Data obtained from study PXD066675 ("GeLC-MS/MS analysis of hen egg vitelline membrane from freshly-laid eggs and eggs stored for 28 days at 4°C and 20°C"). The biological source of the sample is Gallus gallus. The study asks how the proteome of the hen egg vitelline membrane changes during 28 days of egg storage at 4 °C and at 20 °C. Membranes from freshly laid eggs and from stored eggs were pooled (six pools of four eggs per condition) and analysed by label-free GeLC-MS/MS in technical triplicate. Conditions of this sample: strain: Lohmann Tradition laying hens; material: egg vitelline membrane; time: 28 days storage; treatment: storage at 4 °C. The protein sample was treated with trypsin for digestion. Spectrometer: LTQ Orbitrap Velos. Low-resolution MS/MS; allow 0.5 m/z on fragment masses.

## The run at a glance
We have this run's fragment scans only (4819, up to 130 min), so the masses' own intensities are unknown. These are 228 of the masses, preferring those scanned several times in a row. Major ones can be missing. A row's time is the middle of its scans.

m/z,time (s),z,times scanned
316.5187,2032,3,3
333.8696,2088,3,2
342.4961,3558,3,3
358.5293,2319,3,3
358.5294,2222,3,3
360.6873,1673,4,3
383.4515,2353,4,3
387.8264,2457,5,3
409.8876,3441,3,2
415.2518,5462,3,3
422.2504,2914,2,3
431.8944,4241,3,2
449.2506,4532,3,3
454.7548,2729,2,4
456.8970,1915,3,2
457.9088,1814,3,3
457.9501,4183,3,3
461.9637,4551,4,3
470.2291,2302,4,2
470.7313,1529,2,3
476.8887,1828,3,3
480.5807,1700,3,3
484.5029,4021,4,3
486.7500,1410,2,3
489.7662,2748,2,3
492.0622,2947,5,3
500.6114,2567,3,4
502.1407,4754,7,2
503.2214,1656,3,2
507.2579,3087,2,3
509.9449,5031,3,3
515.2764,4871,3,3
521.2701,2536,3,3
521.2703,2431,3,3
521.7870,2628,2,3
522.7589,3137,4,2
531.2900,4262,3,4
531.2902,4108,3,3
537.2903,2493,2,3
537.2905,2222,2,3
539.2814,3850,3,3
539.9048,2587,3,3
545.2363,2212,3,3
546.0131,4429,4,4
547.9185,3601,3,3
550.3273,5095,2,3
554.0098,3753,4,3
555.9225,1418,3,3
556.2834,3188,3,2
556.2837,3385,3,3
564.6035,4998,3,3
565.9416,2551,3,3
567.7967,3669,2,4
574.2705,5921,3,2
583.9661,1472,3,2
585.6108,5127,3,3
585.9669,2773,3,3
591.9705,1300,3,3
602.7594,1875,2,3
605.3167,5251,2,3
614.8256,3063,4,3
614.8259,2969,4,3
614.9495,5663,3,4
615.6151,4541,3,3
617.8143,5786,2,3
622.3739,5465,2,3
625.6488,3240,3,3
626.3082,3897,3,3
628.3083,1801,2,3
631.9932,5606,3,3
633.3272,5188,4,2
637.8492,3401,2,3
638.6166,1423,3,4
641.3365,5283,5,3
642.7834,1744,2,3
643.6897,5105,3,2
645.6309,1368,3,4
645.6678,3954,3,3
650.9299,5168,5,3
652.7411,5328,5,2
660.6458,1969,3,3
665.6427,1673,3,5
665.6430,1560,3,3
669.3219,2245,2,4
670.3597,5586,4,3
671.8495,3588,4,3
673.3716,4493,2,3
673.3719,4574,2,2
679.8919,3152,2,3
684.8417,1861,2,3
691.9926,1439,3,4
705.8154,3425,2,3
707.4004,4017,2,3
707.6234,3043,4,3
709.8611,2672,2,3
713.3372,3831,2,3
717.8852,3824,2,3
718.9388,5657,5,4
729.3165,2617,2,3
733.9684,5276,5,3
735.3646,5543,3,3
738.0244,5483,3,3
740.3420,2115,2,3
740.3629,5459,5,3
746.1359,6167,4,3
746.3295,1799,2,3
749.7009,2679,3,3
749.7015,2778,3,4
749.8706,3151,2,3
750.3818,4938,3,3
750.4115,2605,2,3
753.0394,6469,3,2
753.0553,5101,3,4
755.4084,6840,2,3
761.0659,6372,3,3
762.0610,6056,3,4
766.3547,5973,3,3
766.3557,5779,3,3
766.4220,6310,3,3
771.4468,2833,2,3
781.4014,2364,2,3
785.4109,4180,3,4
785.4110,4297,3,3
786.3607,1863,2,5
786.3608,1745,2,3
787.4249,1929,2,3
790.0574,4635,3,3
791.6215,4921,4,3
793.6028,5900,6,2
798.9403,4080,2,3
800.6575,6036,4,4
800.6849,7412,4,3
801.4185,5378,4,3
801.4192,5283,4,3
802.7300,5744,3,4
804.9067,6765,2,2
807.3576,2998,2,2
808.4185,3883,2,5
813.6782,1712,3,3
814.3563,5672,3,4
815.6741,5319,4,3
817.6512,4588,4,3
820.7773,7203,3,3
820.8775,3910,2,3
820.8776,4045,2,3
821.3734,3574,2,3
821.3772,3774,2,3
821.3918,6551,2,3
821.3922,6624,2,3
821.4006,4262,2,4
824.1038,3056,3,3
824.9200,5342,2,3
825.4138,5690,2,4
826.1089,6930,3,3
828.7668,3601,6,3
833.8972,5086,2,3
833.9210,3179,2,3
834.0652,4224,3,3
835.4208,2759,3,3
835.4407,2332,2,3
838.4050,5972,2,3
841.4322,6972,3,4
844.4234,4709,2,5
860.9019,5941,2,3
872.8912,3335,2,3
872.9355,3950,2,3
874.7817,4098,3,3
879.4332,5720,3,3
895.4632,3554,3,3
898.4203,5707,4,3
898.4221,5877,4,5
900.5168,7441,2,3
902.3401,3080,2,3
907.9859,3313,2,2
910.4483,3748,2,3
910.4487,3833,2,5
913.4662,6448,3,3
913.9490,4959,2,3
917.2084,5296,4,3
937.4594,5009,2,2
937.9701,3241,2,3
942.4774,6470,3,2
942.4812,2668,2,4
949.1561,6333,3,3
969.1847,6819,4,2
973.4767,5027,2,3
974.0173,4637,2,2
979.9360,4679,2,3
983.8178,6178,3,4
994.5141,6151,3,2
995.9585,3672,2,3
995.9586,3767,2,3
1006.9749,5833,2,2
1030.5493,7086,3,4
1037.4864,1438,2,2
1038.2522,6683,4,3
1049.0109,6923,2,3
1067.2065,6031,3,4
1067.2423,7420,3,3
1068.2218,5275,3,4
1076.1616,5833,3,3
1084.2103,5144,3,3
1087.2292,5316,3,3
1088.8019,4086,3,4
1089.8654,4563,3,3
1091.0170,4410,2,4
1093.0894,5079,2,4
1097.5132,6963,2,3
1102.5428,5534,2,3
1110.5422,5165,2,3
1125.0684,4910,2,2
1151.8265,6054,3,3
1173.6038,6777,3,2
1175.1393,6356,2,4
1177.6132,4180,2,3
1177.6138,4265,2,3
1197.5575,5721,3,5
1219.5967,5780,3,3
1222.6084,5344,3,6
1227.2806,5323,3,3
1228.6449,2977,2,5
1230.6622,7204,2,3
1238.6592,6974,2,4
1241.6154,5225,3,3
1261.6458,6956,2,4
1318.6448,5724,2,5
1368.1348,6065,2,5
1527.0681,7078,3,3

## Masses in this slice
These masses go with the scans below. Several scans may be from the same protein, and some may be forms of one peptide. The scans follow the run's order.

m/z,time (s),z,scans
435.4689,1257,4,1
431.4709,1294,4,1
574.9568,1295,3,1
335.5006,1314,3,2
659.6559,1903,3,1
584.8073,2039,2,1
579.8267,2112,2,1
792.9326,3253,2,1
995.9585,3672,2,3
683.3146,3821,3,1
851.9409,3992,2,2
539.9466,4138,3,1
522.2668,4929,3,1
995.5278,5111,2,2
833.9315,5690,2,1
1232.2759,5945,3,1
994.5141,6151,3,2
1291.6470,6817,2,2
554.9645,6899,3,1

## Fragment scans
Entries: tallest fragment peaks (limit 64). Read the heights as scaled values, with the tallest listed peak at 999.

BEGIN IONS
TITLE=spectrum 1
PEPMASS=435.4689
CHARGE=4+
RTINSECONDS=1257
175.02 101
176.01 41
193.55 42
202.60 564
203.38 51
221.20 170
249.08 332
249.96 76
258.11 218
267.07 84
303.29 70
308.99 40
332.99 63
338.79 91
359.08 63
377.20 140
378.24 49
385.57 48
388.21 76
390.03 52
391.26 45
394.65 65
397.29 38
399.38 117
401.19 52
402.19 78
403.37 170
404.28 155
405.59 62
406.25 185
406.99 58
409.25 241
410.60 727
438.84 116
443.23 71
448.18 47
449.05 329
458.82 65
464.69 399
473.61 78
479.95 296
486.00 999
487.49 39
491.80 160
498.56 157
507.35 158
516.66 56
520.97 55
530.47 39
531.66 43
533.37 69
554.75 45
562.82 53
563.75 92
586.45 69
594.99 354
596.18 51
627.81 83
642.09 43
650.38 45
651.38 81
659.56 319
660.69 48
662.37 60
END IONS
Peptide: EHQAM[Oxidation]LHTLEETKR, probability 0.99
Source protein: Clusterin (CLU, A0A8V0Y0J2)
Matched peaks: 175.02 [y1] | 303.29 [y2] | 202.60 [y3++] | 533.37 [y4] | 662.37 [y5] | 438.84 [y7++] | 507.35 [y8++] | 338.79 [y8+++] | 563.75 [y9++] | 491.80 [y12+++] | 267.07 [b2] | 249.08 [b2-H2O] | 377.20 [b3-H2O] | 659.56 [b11-H2O++] | 449.05 [y11+++ or b4-NH3] | 378.24 [b3-H2O M+1]

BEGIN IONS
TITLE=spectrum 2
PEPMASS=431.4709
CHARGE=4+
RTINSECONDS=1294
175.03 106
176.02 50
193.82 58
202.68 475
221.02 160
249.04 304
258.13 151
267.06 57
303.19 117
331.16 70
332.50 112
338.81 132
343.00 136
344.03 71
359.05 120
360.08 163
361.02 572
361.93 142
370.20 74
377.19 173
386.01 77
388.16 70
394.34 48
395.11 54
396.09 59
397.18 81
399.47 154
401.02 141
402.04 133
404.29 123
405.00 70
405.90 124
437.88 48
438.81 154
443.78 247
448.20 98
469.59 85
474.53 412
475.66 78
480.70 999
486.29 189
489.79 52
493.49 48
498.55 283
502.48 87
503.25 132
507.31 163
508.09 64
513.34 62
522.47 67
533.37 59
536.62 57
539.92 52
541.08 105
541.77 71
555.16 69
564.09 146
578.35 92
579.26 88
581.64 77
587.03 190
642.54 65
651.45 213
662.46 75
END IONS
Compared with scan 1, this peptide measures about 15.99 Da lighter. Shared peaks include scan 1's y1, y2, y3++, y4, y5, y7++, y8++ and y9++.
Peptide: EHQAMLHTLEETKR, probability 0.99
Source protein: Clusterin (CLU, A0A8V0Y0J2)
Matched peaks: 175.03 [y1] | 303.19 [y2] | 404.29 [y3] | 202.68 [y3++] | 533.37 [y4] | 662.46 [y5] | 438.81 [y7++] | 507.31 [y8++] | 564.09 [y9++] | 267.06 [b2] | 395.11 [b3] | 249.04 [b2-H2O] | 377.19 [b3-H2O] | 448.20 [b4-H2O] | 474.53 [b12+++ or b8++]

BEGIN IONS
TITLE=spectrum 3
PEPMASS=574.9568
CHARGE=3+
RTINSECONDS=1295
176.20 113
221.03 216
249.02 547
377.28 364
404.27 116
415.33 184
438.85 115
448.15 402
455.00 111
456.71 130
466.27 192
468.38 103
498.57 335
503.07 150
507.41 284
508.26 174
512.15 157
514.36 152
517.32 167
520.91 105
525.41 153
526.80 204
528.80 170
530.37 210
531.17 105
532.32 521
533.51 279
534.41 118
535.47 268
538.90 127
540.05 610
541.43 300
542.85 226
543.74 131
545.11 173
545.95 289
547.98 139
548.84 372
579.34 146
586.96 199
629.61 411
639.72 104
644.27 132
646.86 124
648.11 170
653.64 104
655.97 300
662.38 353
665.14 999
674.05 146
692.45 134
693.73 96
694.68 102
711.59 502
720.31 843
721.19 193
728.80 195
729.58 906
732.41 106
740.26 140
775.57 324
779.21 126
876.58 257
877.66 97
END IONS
Same neutral mass as scan 2, at another charge and at about the same time. Recurring here: that scan's y3, y5, y7++ and y8++.
Peptide: EHQAMLHTLEETKR, probability 0.99
Source protein: Clusterin (CLU, A0A8V0Y0J2)
Matched peaks: 404.27 [y3] | 662.38 [y5] | 775.57 [y6] | 876.58 [y7] | 438.85 [y7++] | 507.41 [y8++] | 629.61 [y10++] | 665.14 [y11++] | 532.32 [y13+++] | 466.27 [b4] | 377.28 [b3-H2O] | 579.34 [b5-H2O] | 692.45 [b6-H2O] | 877.66 [y7 M+1]

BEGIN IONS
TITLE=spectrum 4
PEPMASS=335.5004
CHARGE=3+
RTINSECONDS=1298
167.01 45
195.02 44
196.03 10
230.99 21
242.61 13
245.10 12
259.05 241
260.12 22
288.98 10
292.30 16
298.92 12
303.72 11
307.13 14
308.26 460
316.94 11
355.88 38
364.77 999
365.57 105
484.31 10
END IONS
Peptide: EM[Oxidation]PFHVTK, probability 0.65; else another sequence or form, probability 0.35
Source protein: Ovalbumin-related protein X (SERPINB14C) (OVALX, A0A8V0YAS0), if the peptide is right
Matched peaks: 364.77 [y6++] | 230.99 [y2-NH3] | 259.05 [b2-H2O]

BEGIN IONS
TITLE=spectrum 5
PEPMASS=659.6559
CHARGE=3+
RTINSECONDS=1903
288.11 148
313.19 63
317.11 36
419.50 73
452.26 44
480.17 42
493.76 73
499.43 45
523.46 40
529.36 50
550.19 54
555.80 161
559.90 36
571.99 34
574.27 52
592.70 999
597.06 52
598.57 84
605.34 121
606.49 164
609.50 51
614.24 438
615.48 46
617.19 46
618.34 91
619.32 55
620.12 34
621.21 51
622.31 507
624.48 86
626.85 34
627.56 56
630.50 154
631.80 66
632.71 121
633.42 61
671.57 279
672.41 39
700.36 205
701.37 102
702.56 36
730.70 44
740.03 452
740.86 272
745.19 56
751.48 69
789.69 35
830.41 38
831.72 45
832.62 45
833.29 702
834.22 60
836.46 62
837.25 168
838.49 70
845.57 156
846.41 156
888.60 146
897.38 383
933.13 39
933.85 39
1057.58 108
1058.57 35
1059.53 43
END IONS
Peptide: IAQWHDQSSRYSTELR, probability 0.99
Source protein: Olfactomedin-like protein 3 (OLFML3, Q25C36)
Matched peaks: 288.11 [y2] | 614.24 [y10++] | 671.57 [y11++] | 740.03 [y12++] | 833.29 [y13++] | 555.80 [y13+++] | 897.38 [y14++] | 598.57 [y14+++] | 622.31 [y15+++] | 313.19 [b3] | 499.43 [b4] | 845.57 [b14++] | 618.34 [b5-H2O] | 605.34 [y5 or b10++]

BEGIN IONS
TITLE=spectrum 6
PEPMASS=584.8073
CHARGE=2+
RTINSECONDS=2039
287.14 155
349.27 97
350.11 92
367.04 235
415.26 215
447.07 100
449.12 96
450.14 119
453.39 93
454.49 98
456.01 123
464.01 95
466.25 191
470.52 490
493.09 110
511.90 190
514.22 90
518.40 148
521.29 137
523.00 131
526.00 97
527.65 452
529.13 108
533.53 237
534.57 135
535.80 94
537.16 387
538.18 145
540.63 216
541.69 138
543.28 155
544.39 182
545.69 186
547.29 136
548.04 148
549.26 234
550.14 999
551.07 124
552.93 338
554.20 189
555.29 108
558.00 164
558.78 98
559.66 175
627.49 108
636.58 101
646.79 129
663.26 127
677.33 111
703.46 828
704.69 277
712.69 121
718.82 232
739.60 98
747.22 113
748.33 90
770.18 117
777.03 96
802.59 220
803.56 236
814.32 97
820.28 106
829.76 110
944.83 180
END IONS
Peptide: DNHVGLSLSAR, probability 0.99
Source protein: Orosomucoid 1 (ovoglycoprotein) (ORM1, A0A8V1AH71)
Matched peaks: 533.53 [y5] | 703.46 [y7] | 802.59 [y8] | 470.52 [y9++] | 527.65 [y10++] | 367.04 [b3] | 466.25 [b4] | 349.27 [b3-H2O] | 449.12 [b4-NH3]

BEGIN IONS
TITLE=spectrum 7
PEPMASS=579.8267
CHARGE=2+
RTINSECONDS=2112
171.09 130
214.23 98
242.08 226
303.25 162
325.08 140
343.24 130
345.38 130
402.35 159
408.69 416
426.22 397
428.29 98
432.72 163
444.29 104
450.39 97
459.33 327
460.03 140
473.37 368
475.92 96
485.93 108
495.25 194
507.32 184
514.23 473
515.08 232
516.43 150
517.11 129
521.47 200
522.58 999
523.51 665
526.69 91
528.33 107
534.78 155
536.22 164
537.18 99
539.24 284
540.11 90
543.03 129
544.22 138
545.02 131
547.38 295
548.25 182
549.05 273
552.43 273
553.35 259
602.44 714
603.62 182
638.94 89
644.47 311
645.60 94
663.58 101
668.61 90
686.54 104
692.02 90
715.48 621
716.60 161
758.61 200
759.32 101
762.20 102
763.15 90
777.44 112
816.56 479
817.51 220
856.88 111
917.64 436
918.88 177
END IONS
Peptide: [Acetyl]-AGATTIEAVKR, probability 0.99
Source protein: Tropomyosin 3 (TPM3, A0A8V1ABT6)
Matched peaks: 303.25 [y2] | 402.35 [y3] | 473.37 [y4] | 602.44 [y5] | 715.48 [y6] | 816.56 [y7] | 408.69 [y7++] | 917.64 [y8] | 459.33 [y8++] | 171.09 [b2] | 242.08 [b3] | 343.24 [b4] | 444.29 [b5] | 426.22 [b5-H2O] | 539.24 [b6-H2O] | 214.23 [a3] | 540.11 [b6-H2O M+1] | 603.62 [y5 M+1] | 716.60 [y6 M+1] | 817.51 [y7 M+1]

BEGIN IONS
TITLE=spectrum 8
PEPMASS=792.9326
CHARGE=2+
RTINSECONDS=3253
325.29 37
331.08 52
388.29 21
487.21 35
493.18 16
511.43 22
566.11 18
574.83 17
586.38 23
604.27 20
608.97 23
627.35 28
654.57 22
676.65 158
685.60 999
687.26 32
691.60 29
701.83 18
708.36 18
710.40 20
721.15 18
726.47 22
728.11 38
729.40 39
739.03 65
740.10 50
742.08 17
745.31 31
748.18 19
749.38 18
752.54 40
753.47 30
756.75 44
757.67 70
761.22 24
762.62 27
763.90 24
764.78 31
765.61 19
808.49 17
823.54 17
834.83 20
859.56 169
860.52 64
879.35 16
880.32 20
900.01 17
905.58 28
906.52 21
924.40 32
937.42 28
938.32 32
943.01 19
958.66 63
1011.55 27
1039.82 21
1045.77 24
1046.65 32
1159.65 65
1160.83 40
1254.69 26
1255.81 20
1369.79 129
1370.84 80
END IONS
Peptide: SQPINSVATTVVGSPK, probability 0.99
Source protein: Tenascin (TNC, P10039)
Matched peaks: 331.08 [y3] | 388.29 [y4] | 487.21 [y5] | 586.38 [y6] | 687.26 [y7] | 859.56 [y9] | 958.66 [y10] | 1045.77 [y11] | 1159.65 [y12] | 1369.79 [y14] | 685.60 [y14++] | 627.35 [b6] | 726.47 [b7] | 676.65 [y14-H2O++] | 880.32 [b9-H2O] | 860.52 [y9 M+1] | 1160.83 [y12 M+1] | 1370.84 [y14 M+1]

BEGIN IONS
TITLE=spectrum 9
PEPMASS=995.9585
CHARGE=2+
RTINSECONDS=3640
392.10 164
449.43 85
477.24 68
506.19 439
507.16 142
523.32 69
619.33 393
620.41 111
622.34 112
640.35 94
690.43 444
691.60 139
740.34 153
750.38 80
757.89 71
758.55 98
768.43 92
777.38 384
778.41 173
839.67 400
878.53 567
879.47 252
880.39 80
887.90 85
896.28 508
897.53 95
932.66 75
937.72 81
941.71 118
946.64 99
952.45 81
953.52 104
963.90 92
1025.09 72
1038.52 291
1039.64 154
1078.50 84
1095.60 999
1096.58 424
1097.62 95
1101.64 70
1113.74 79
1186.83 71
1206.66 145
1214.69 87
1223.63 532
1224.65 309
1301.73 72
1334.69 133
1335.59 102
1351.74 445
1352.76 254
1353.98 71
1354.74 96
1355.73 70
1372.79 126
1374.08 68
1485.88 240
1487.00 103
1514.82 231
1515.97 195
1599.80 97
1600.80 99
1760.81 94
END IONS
Peptide: VTLYYQQGC[Carbamidomethyl]TSALNC[Carbamidomethyl]GR, probability 0.99
Source protein: HEP21 secreted LY6/PLAUR domain containing, MHCB region (HEP21, E6N1V2)
Matched peaks: 392.10 [y3] | 506.19 [y4] | 619.33 [y5] | 690.43 [y6] | 777.38 [y7] | 878.53 [y8] | 1038.52 [y9] | 1095.60 [y10] | 1223.63 [y11] | 1351.74 [y12] | 1514.82 [y13] | 757.89 [y13++] | 839.67 [y14++] | 946.64 [y16++] | 477.24 [b4] | 640.35 [b5] | 768.43 [b6] | 953.52 [b8] | 1113.74 [b9] | 1214.69 [b10] | 1301.73 [b11] | 1372.79 [b12] | 1485.88 [b13] | 1599.80 [b14] | 1078.50 [y10-NH3] | 1206.66 [y11-NH3] | 1334.69 [y12-NH3] | 937.72 [y16-H2O++] | 622.34 [b5-H2O] | 750.38 [b6-H2O] | 1354.74 [b12-H2O] | 449.43 [a4] | 740.34 [a6] | 1186.83 [a10] | 896.28 [y15++ or b7] | 507.16 [y4 M+1] | 620.41 [y5 M+1] | 691.60 [y6 M+1] | 778.41 [y7 M+1] | 1039.64 [y9 M+1] | 1096.58 [y10 M+1] | 1224.65 [y11 M+1] | 1335.59 [y12-NH3 M+1] | 1352.76 [y12 M+1] | 1487.00 [b13 M+1] | 1515.97 [y13 M+1] | 1600.80 [b14 M+1]

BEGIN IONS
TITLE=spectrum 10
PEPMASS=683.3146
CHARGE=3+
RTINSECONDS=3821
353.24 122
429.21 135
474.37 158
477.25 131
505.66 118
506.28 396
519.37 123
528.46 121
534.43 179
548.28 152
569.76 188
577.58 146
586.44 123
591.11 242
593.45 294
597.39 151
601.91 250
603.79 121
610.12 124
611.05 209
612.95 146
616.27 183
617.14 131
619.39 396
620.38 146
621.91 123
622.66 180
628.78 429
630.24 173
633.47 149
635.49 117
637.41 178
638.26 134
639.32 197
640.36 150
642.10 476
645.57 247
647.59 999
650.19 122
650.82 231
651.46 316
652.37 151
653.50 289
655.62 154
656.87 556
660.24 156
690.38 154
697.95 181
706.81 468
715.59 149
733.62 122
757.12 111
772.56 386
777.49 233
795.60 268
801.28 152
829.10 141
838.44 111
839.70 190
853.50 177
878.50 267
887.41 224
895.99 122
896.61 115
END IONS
Compared with scan 9, the neutral mass is about 57.02 Da heavier. The peaks in common include that scan's y4, y5, y6, y7, y8 and y14++. Shifted by that mass: scan 9's b4 to 534.43.
Peptide: [Carbamidomethyl]-VTLYYQQGC[Carbamidomethyl]TSALNC[Carbamidomethyl]GR, probability 0.65; else another sequence or form, probability 0.35
Source protein: HEP21 secreted LY6/PLAUR domain containing, MHCB region (HEP21, E6N1V2), if the peptide is right
Matched peaks: 506.28 [y4] | 619.39 [y5] | 690.38 [y6] | 777.49 [y7] | 878.50 [y8] | 548.28 [y10++] | 839.70 [y14++] | 895.99 [y15++] | 534.43 [b4] | 715.59 [b12++] | 829.10 [b14++] | 620.38 [y5 M+1]

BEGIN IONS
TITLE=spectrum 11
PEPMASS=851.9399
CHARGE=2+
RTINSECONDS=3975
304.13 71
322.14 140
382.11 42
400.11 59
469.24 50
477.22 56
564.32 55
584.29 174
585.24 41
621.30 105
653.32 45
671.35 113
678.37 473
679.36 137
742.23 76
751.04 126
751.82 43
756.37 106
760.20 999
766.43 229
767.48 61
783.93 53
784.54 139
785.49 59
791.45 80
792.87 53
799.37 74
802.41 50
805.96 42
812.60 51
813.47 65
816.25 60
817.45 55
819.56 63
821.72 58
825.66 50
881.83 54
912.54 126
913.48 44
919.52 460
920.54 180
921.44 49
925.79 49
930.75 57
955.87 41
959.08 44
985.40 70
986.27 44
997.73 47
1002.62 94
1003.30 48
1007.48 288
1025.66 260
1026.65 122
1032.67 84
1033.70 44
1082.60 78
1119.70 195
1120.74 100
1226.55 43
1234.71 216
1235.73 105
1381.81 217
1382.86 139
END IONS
Peptide: ALHFDSIAGLGGSTQTK, probability 0.99
Source protein: Ovalbumin-related protein X (SERPINB14C) (OVALX, A0A8V0YAS0)
Matched peaks: 477.22 [y4] | 564.32 [y5] | 621.30 [y6] | 678.37 [y7] | 791.45 [y8] | 919.52 [y10] | 1032.67 [y11] | 1119.70 [y12] | 1234.71 [y13] | 1381.81 [y14] | 760.20 [y15++] | 322.14 [b3] | 469.24 [b4] | 584.29 [b5] | 671.35 [b6] | 784.54 [b7] | 912.54 [b9] | 1025.66 [b10] | 1082.60 [b11] | 1226.55 [b13] | 751.04 [y15-H2O++] | 653.32 [b6-H2O] | 766.43 [b7-H2O] | 585.24 [b5 M+1] | 679.36 [y7 M+1] | 785.49 [b7 M+1] | 913.48 [b9 M+1] | 920.54 [y10 M+1] | 1026.65 [b10 M+1] | 1033.70 [y11 M+1] | 1120.74 [y12 M+1] | 1235.73 [y13 M+1] | 1382.86 [y14 M+1]

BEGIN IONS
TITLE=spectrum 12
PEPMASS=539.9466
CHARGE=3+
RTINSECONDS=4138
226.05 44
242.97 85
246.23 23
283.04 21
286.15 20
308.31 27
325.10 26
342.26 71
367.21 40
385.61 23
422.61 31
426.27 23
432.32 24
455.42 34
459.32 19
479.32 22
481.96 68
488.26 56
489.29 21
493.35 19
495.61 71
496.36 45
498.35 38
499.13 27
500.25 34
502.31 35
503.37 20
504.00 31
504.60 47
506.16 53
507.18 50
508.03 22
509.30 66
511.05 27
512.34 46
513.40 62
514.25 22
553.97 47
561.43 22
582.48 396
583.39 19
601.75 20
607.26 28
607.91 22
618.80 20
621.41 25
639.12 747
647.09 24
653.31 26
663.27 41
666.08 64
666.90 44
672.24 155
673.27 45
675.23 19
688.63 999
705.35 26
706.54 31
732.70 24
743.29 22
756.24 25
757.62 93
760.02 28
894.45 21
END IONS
Peptide: NQVLGMLETAEKER, probability 0.99
Source protein: Olfactomedin-like protein 3 (OLFML3, Q25C36)
Matched peaks: 432.32 [y3] | 561.43 [y4] | 582.48 [y10++] | 639.12 [y11++] | 688.63 [y12++] | 242.97 [b2] | 342.26 [b3] | 455.42 [b4] | 512.34 [b5]

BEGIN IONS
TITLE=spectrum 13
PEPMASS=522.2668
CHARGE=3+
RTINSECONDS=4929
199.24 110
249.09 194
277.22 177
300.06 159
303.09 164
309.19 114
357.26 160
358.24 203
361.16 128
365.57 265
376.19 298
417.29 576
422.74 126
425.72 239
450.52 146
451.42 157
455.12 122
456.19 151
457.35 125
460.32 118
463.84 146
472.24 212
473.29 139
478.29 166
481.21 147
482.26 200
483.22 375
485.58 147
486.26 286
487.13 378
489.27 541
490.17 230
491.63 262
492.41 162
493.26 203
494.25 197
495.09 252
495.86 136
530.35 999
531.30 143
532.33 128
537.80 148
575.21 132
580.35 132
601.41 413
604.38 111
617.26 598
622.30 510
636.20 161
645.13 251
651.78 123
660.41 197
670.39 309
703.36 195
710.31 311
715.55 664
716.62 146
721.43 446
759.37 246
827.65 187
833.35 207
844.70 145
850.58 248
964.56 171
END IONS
Peptide: YIDTEVENAINGVK, probability 0.99
Source protein: Clusterin (CLU, A0A8V0Y0J2)
Matched peaks: 417.29 [y4] | 530.35 [y5] | 601.41 [y6] | 715.55 [y7] | 358.24 [y7++] | 422.74 [y8++] | 472.24 [y9++] | 645.13 [y12++] | 277.22 [b2] | 493.26 [b4] | 622.30 [b5] | 721.43 [b6] | 425.72 [b7++] | 964.56 [b8] | 660.41 [b12++] | 710.31 [b13++] | 703.36 [b6-H2O] | 531.30 [y5 M+1] | 716.62 [y7 M+1]

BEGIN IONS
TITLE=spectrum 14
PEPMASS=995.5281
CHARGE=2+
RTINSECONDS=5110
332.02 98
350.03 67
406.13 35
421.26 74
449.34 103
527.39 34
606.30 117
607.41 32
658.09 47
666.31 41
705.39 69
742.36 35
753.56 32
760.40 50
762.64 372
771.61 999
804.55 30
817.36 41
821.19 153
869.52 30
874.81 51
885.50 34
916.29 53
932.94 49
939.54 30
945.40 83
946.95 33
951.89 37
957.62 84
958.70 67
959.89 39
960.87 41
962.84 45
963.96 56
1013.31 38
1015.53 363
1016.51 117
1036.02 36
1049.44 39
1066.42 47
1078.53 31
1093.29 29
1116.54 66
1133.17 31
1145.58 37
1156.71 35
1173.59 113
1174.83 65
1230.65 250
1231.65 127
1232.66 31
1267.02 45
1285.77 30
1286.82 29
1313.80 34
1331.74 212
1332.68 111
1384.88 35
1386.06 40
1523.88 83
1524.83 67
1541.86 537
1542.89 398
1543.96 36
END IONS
Peptide: VSYVPITGGTPNVVTVDGSK, probability 0.99
Source protein: Tenascin (TNC, P10039)
Matched peaks: 406.13 [y4] | 606.30 [y6] | 705.39 [y7] | 804.55 [y8] | 1015.53 [y10] | 1116.54 [y11] | 1173.59 [y12] | 1230.65 [y13] | 1331.74 [y14] | 666.31 [y14++] | 1541.86 [y16] | 771.61 [y16++] | 821.19 [y17++] | 350.03 [b3] | 449.34 [b4] | 760.40 [b7] | 817.36 [b8] | 1285.77 [b13] | 1384.88 [b14] | 1523.88 [y16-H2O] | 762.64 [y16-H2O++] | 332.02 [b3-H2O] | 742.36 [b7-H2O] | 957.62 [b10-H2O] | 421.26 [a4] | 607.41 [y6 M+1] | 1016.51 [y10 M+1] | 1231.65 [y13 M+1] | 1286.82 [b13 M+1] | 1332.68 [y14 M+1] | 1542.89 [y16 M+1]

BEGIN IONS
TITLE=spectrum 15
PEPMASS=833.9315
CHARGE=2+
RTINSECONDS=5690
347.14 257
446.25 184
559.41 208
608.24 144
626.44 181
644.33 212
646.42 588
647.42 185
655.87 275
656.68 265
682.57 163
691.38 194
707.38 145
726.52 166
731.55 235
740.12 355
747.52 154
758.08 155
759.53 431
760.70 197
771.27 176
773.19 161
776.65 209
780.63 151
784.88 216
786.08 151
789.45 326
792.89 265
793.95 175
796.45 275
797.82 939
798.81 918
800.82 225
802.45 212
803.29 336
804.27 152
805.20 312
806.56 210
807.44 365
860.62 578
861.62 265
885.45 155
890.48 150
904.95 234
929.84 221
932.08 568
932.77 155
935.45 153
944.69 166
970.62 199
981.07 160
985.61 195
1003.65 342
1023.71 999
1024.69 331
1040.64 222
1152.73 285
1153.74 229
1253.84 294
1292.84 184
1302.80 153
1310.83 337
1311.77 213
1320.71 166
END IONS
Peptide: GLDAGTEYTISLVAEK, probability 0.99
Source protein: Tenascin (TNC, P10039)
Matched peaks: 347.14 [y3] | 446.25 [y4] | 559.41 [y5] | 646.42 [y6] | 759.53 [y7] | 860.62 [y8] | 1023.71 [y9] | 1152.73 [y10] | 1253.84 [y11] | 1310.83 [y12] | 644.33 [b7] | 807.44 [b8] | 1320.71 [b13] | 626.44 [b7-H2O] | 789.45 [b8-H2O] | 890.48 [b9-H2O] | 1003.65 [b10-H2O] | 1302.80 [b13-H2O] | 647.42 [y6 M+1] | 760.70 [y7 M+1] | 861.62 [y8 M+1] | 1024.69 [y9 M+1] | 1153.74 [y10 M+1] | 1311.77 [y12 M+1]

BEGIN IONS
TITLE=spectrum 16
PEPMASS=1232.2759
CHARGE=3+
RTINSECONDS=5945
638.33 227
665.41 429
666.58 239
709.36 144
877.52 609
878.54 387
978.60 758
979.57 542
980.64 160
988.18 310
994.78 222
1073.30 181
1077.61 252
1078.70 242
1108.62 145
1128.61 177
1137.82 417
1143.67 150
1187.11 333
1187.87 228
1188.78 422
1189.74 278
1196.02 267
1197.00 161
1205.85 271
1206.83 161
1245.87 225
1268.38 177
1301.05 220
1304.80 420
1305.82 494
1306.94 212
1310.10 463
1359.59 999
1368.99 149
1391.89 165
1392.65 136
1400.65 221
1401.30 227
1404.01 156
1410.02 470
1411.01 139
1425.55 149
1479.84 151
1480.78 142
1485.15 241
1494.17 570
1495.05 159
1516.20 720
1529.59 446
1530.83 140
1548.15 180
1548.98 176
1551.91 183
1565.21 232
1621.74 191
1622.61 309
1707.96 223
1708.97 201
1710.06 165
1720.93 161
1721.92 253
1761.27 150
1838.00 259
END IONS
Peptide: no confident match

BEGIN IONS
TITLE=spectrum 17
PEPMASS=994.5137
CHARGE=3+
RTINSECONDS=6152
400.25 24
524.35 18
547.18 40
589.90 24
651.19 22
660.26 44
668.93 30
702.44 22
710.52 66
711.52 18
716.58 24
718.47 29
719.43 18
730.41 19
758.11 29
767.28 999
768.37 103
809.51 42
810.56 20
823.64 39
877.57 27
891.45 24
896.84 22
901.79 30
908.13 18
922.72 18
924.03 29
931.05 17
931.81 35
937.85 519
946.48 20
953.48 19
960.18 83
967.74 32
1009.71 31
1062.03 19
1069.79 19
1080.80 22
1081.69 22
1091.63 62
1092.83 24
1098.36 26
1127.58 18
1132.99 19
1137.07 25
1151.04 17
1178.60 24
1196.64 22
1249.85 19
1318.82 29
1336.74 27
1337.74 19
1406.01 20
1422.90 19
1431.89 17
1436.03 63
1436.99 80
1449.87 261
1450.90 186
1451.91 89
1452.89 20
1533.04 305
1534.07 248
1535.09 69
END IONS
Peptide: SRVQC[Carbamidomethyl]VFDVSGTLPPEEASLVYFPKR, probability 0.99
Source protein: Olfactomedin-like protein 3 (OLFML3, Q25C36)
Matched peaks: 400.25 [y3] | 710.52 [y5] | 809.51 [y6] | 1009.71 [y8] | 1080.80 [y9] | 1436.03 [y12] | 718.47 [y12++] | 1533.04 [y13] | 767.28 [y13++] | 823.64 [y14++] | 877.57 [b7] | 1091.63 [b9] | 1178.60 [b10] | 589.90 [b10++] | 1336.74 [b12] | 668.93 [b12++] | 1449.87 [b13] | 1318.82 [b12-H2O] | 716.58 [b13-H2O++] | 711.52 [y5 M+1] | 810.56 [y6 M+1] | 1092.83 [b9 M+1] | 1337.74 [b12 M+1] | 1450.90 [b13 M+1] | 1534.07 [y13 M+1]

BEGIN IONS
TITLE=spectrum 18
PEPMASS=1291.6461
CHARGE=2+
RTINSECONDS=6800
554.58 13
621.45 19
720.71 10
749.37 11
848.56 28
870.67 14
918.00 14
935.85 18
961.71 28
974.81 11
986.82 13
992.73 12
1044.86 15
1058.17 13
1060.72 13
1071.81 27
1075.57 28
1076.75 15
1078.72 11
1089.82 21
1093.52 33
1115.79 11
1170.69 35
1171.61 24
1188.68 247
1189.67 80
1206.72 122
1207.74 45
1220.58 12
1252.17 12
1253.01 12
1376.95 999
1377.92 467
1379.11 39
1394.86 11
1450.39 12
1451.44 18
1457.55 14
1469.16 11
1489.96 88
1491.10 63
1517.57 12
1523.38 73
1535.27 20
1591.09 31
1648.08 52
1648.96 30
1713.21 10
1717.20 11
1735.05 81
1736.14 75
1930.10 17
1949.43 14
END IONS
Peptide: VQC[Carbamidomethyl]VFDVSGTLPPEEASLVYFPK, probability 0.90
Source protein: Olfactomedin-like protein 3 (OLFML3, Q25C36)
Matched peaks: 1376.95 [y12] | 1489.96 [y13] | 1591.09 [y14] | 1648.08 [y15] | 1735.05 [y16] | 848.56 [b7] | 1093.52 [b10] | 1206.72 [b11] | 1930.10 [b18] | 1075.57 [b10-H2O] | 1188.68 [b11-H2O] | 1207.74 [b11 M+1] | 1377.92 [y12 M+1] | 1491.10 [y13 M+1] | 1648.96 [y15 M+1] | 1736.14 [y16 M+1]

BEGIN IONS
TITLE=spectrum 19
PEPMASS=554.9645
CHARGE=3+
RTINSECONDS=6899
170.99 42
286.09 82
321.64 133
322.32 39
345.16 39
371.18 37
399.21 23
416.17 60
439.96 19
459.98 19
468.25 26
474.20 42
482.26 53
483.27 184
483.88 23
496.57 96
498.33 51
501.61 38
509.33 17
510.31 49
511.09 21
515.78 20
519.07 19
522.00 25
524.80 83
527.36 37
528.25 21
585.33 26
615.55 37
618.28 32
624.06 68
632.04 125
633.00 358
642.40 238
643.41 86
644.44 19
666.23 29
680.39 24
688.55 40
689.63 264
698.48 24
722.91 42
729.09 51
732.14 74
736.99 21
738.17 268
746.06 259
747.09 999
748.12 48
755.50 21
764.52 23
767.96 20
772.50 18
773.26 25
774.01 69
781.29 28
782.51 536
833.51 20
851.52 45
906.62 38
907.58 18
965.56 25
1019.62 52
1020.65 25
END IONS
Peptide: not identified

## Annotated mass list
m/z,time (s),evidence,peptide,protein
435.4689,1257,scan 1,EHQAM[Oxidation]LHTLEETKR,CLU
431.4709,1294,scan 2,EHQAMLHTLEETKR,CLU
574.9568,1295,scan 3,EHQAMLHTLEETKR,CLU
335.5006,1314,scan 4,EM[Oxidation]PFHVTK (uncertain),"OVALX, if the peptide is right"
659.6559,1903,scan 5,IAQWHDQSSRYSTELR,OLFML3
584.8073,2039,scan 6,DNHVGLSLSAR,ORM1
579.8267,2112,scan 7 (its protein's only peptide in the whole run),[Acetyl]-AGATTIEAVKR,TPM3 (rests on one peptide)
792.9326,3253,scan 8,SQPINSVATTVVGSPK,TNC
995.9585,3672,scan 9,VTLYYQQGC[Carbamidomethyl]TSALNC[Carbamidomethyl]GR,HEP21
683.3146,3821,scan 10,[Carbamidomethyl]-VTLYYQQGC[Carbamidomethyl]TSALNC[Carbamidomethyl]GR (uncertain),"HEP21, if the peptide is right"
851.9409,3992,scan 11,ALHFDSIAGLGGSTQTK,OVALX
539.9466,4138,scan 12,NQVLGMLETAEKER,OLFML3
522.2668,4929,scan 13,YIDTEVENAINGVK,CLU
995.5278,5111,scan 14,VSYVPITGGTPNVVTVDGSK,TNC
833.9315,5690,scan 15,GLDAGTEYTISLVAEK,TNC
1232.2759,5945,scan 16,unknown,-
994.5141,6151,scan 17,SRVQC[Carbamidomethyl]VFDVSGTLPPEEASLVYFPKR,OLFML3
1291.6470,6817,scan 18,VQC[Carbamidomethyl]VFDVSGTLPPEEASLVYFPK,OLFML3
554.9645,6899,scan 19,unknown,-

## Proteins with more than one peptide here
- Scans 1, 2, 3 and 13: 2 peptides of Clusterin (CLU, A0A8V0Y0J2). These scans cover residues 92-105 and 117-130 of its 503 residues.
- Scans 5, 12, 17 and 18: 4 peptides of Olfactomedin-like protein 3 (OLFML3, Q25C36). These scans cover residues 39-54, 58-71 and 330-355 of its 392 residues.
- Scans 8, 14 and 15: 3 peptides of Tenascin (TNC, P10039). These scans cover residues 1013-1028, 1306-1321 and 1349-1368 of its 1808 residues.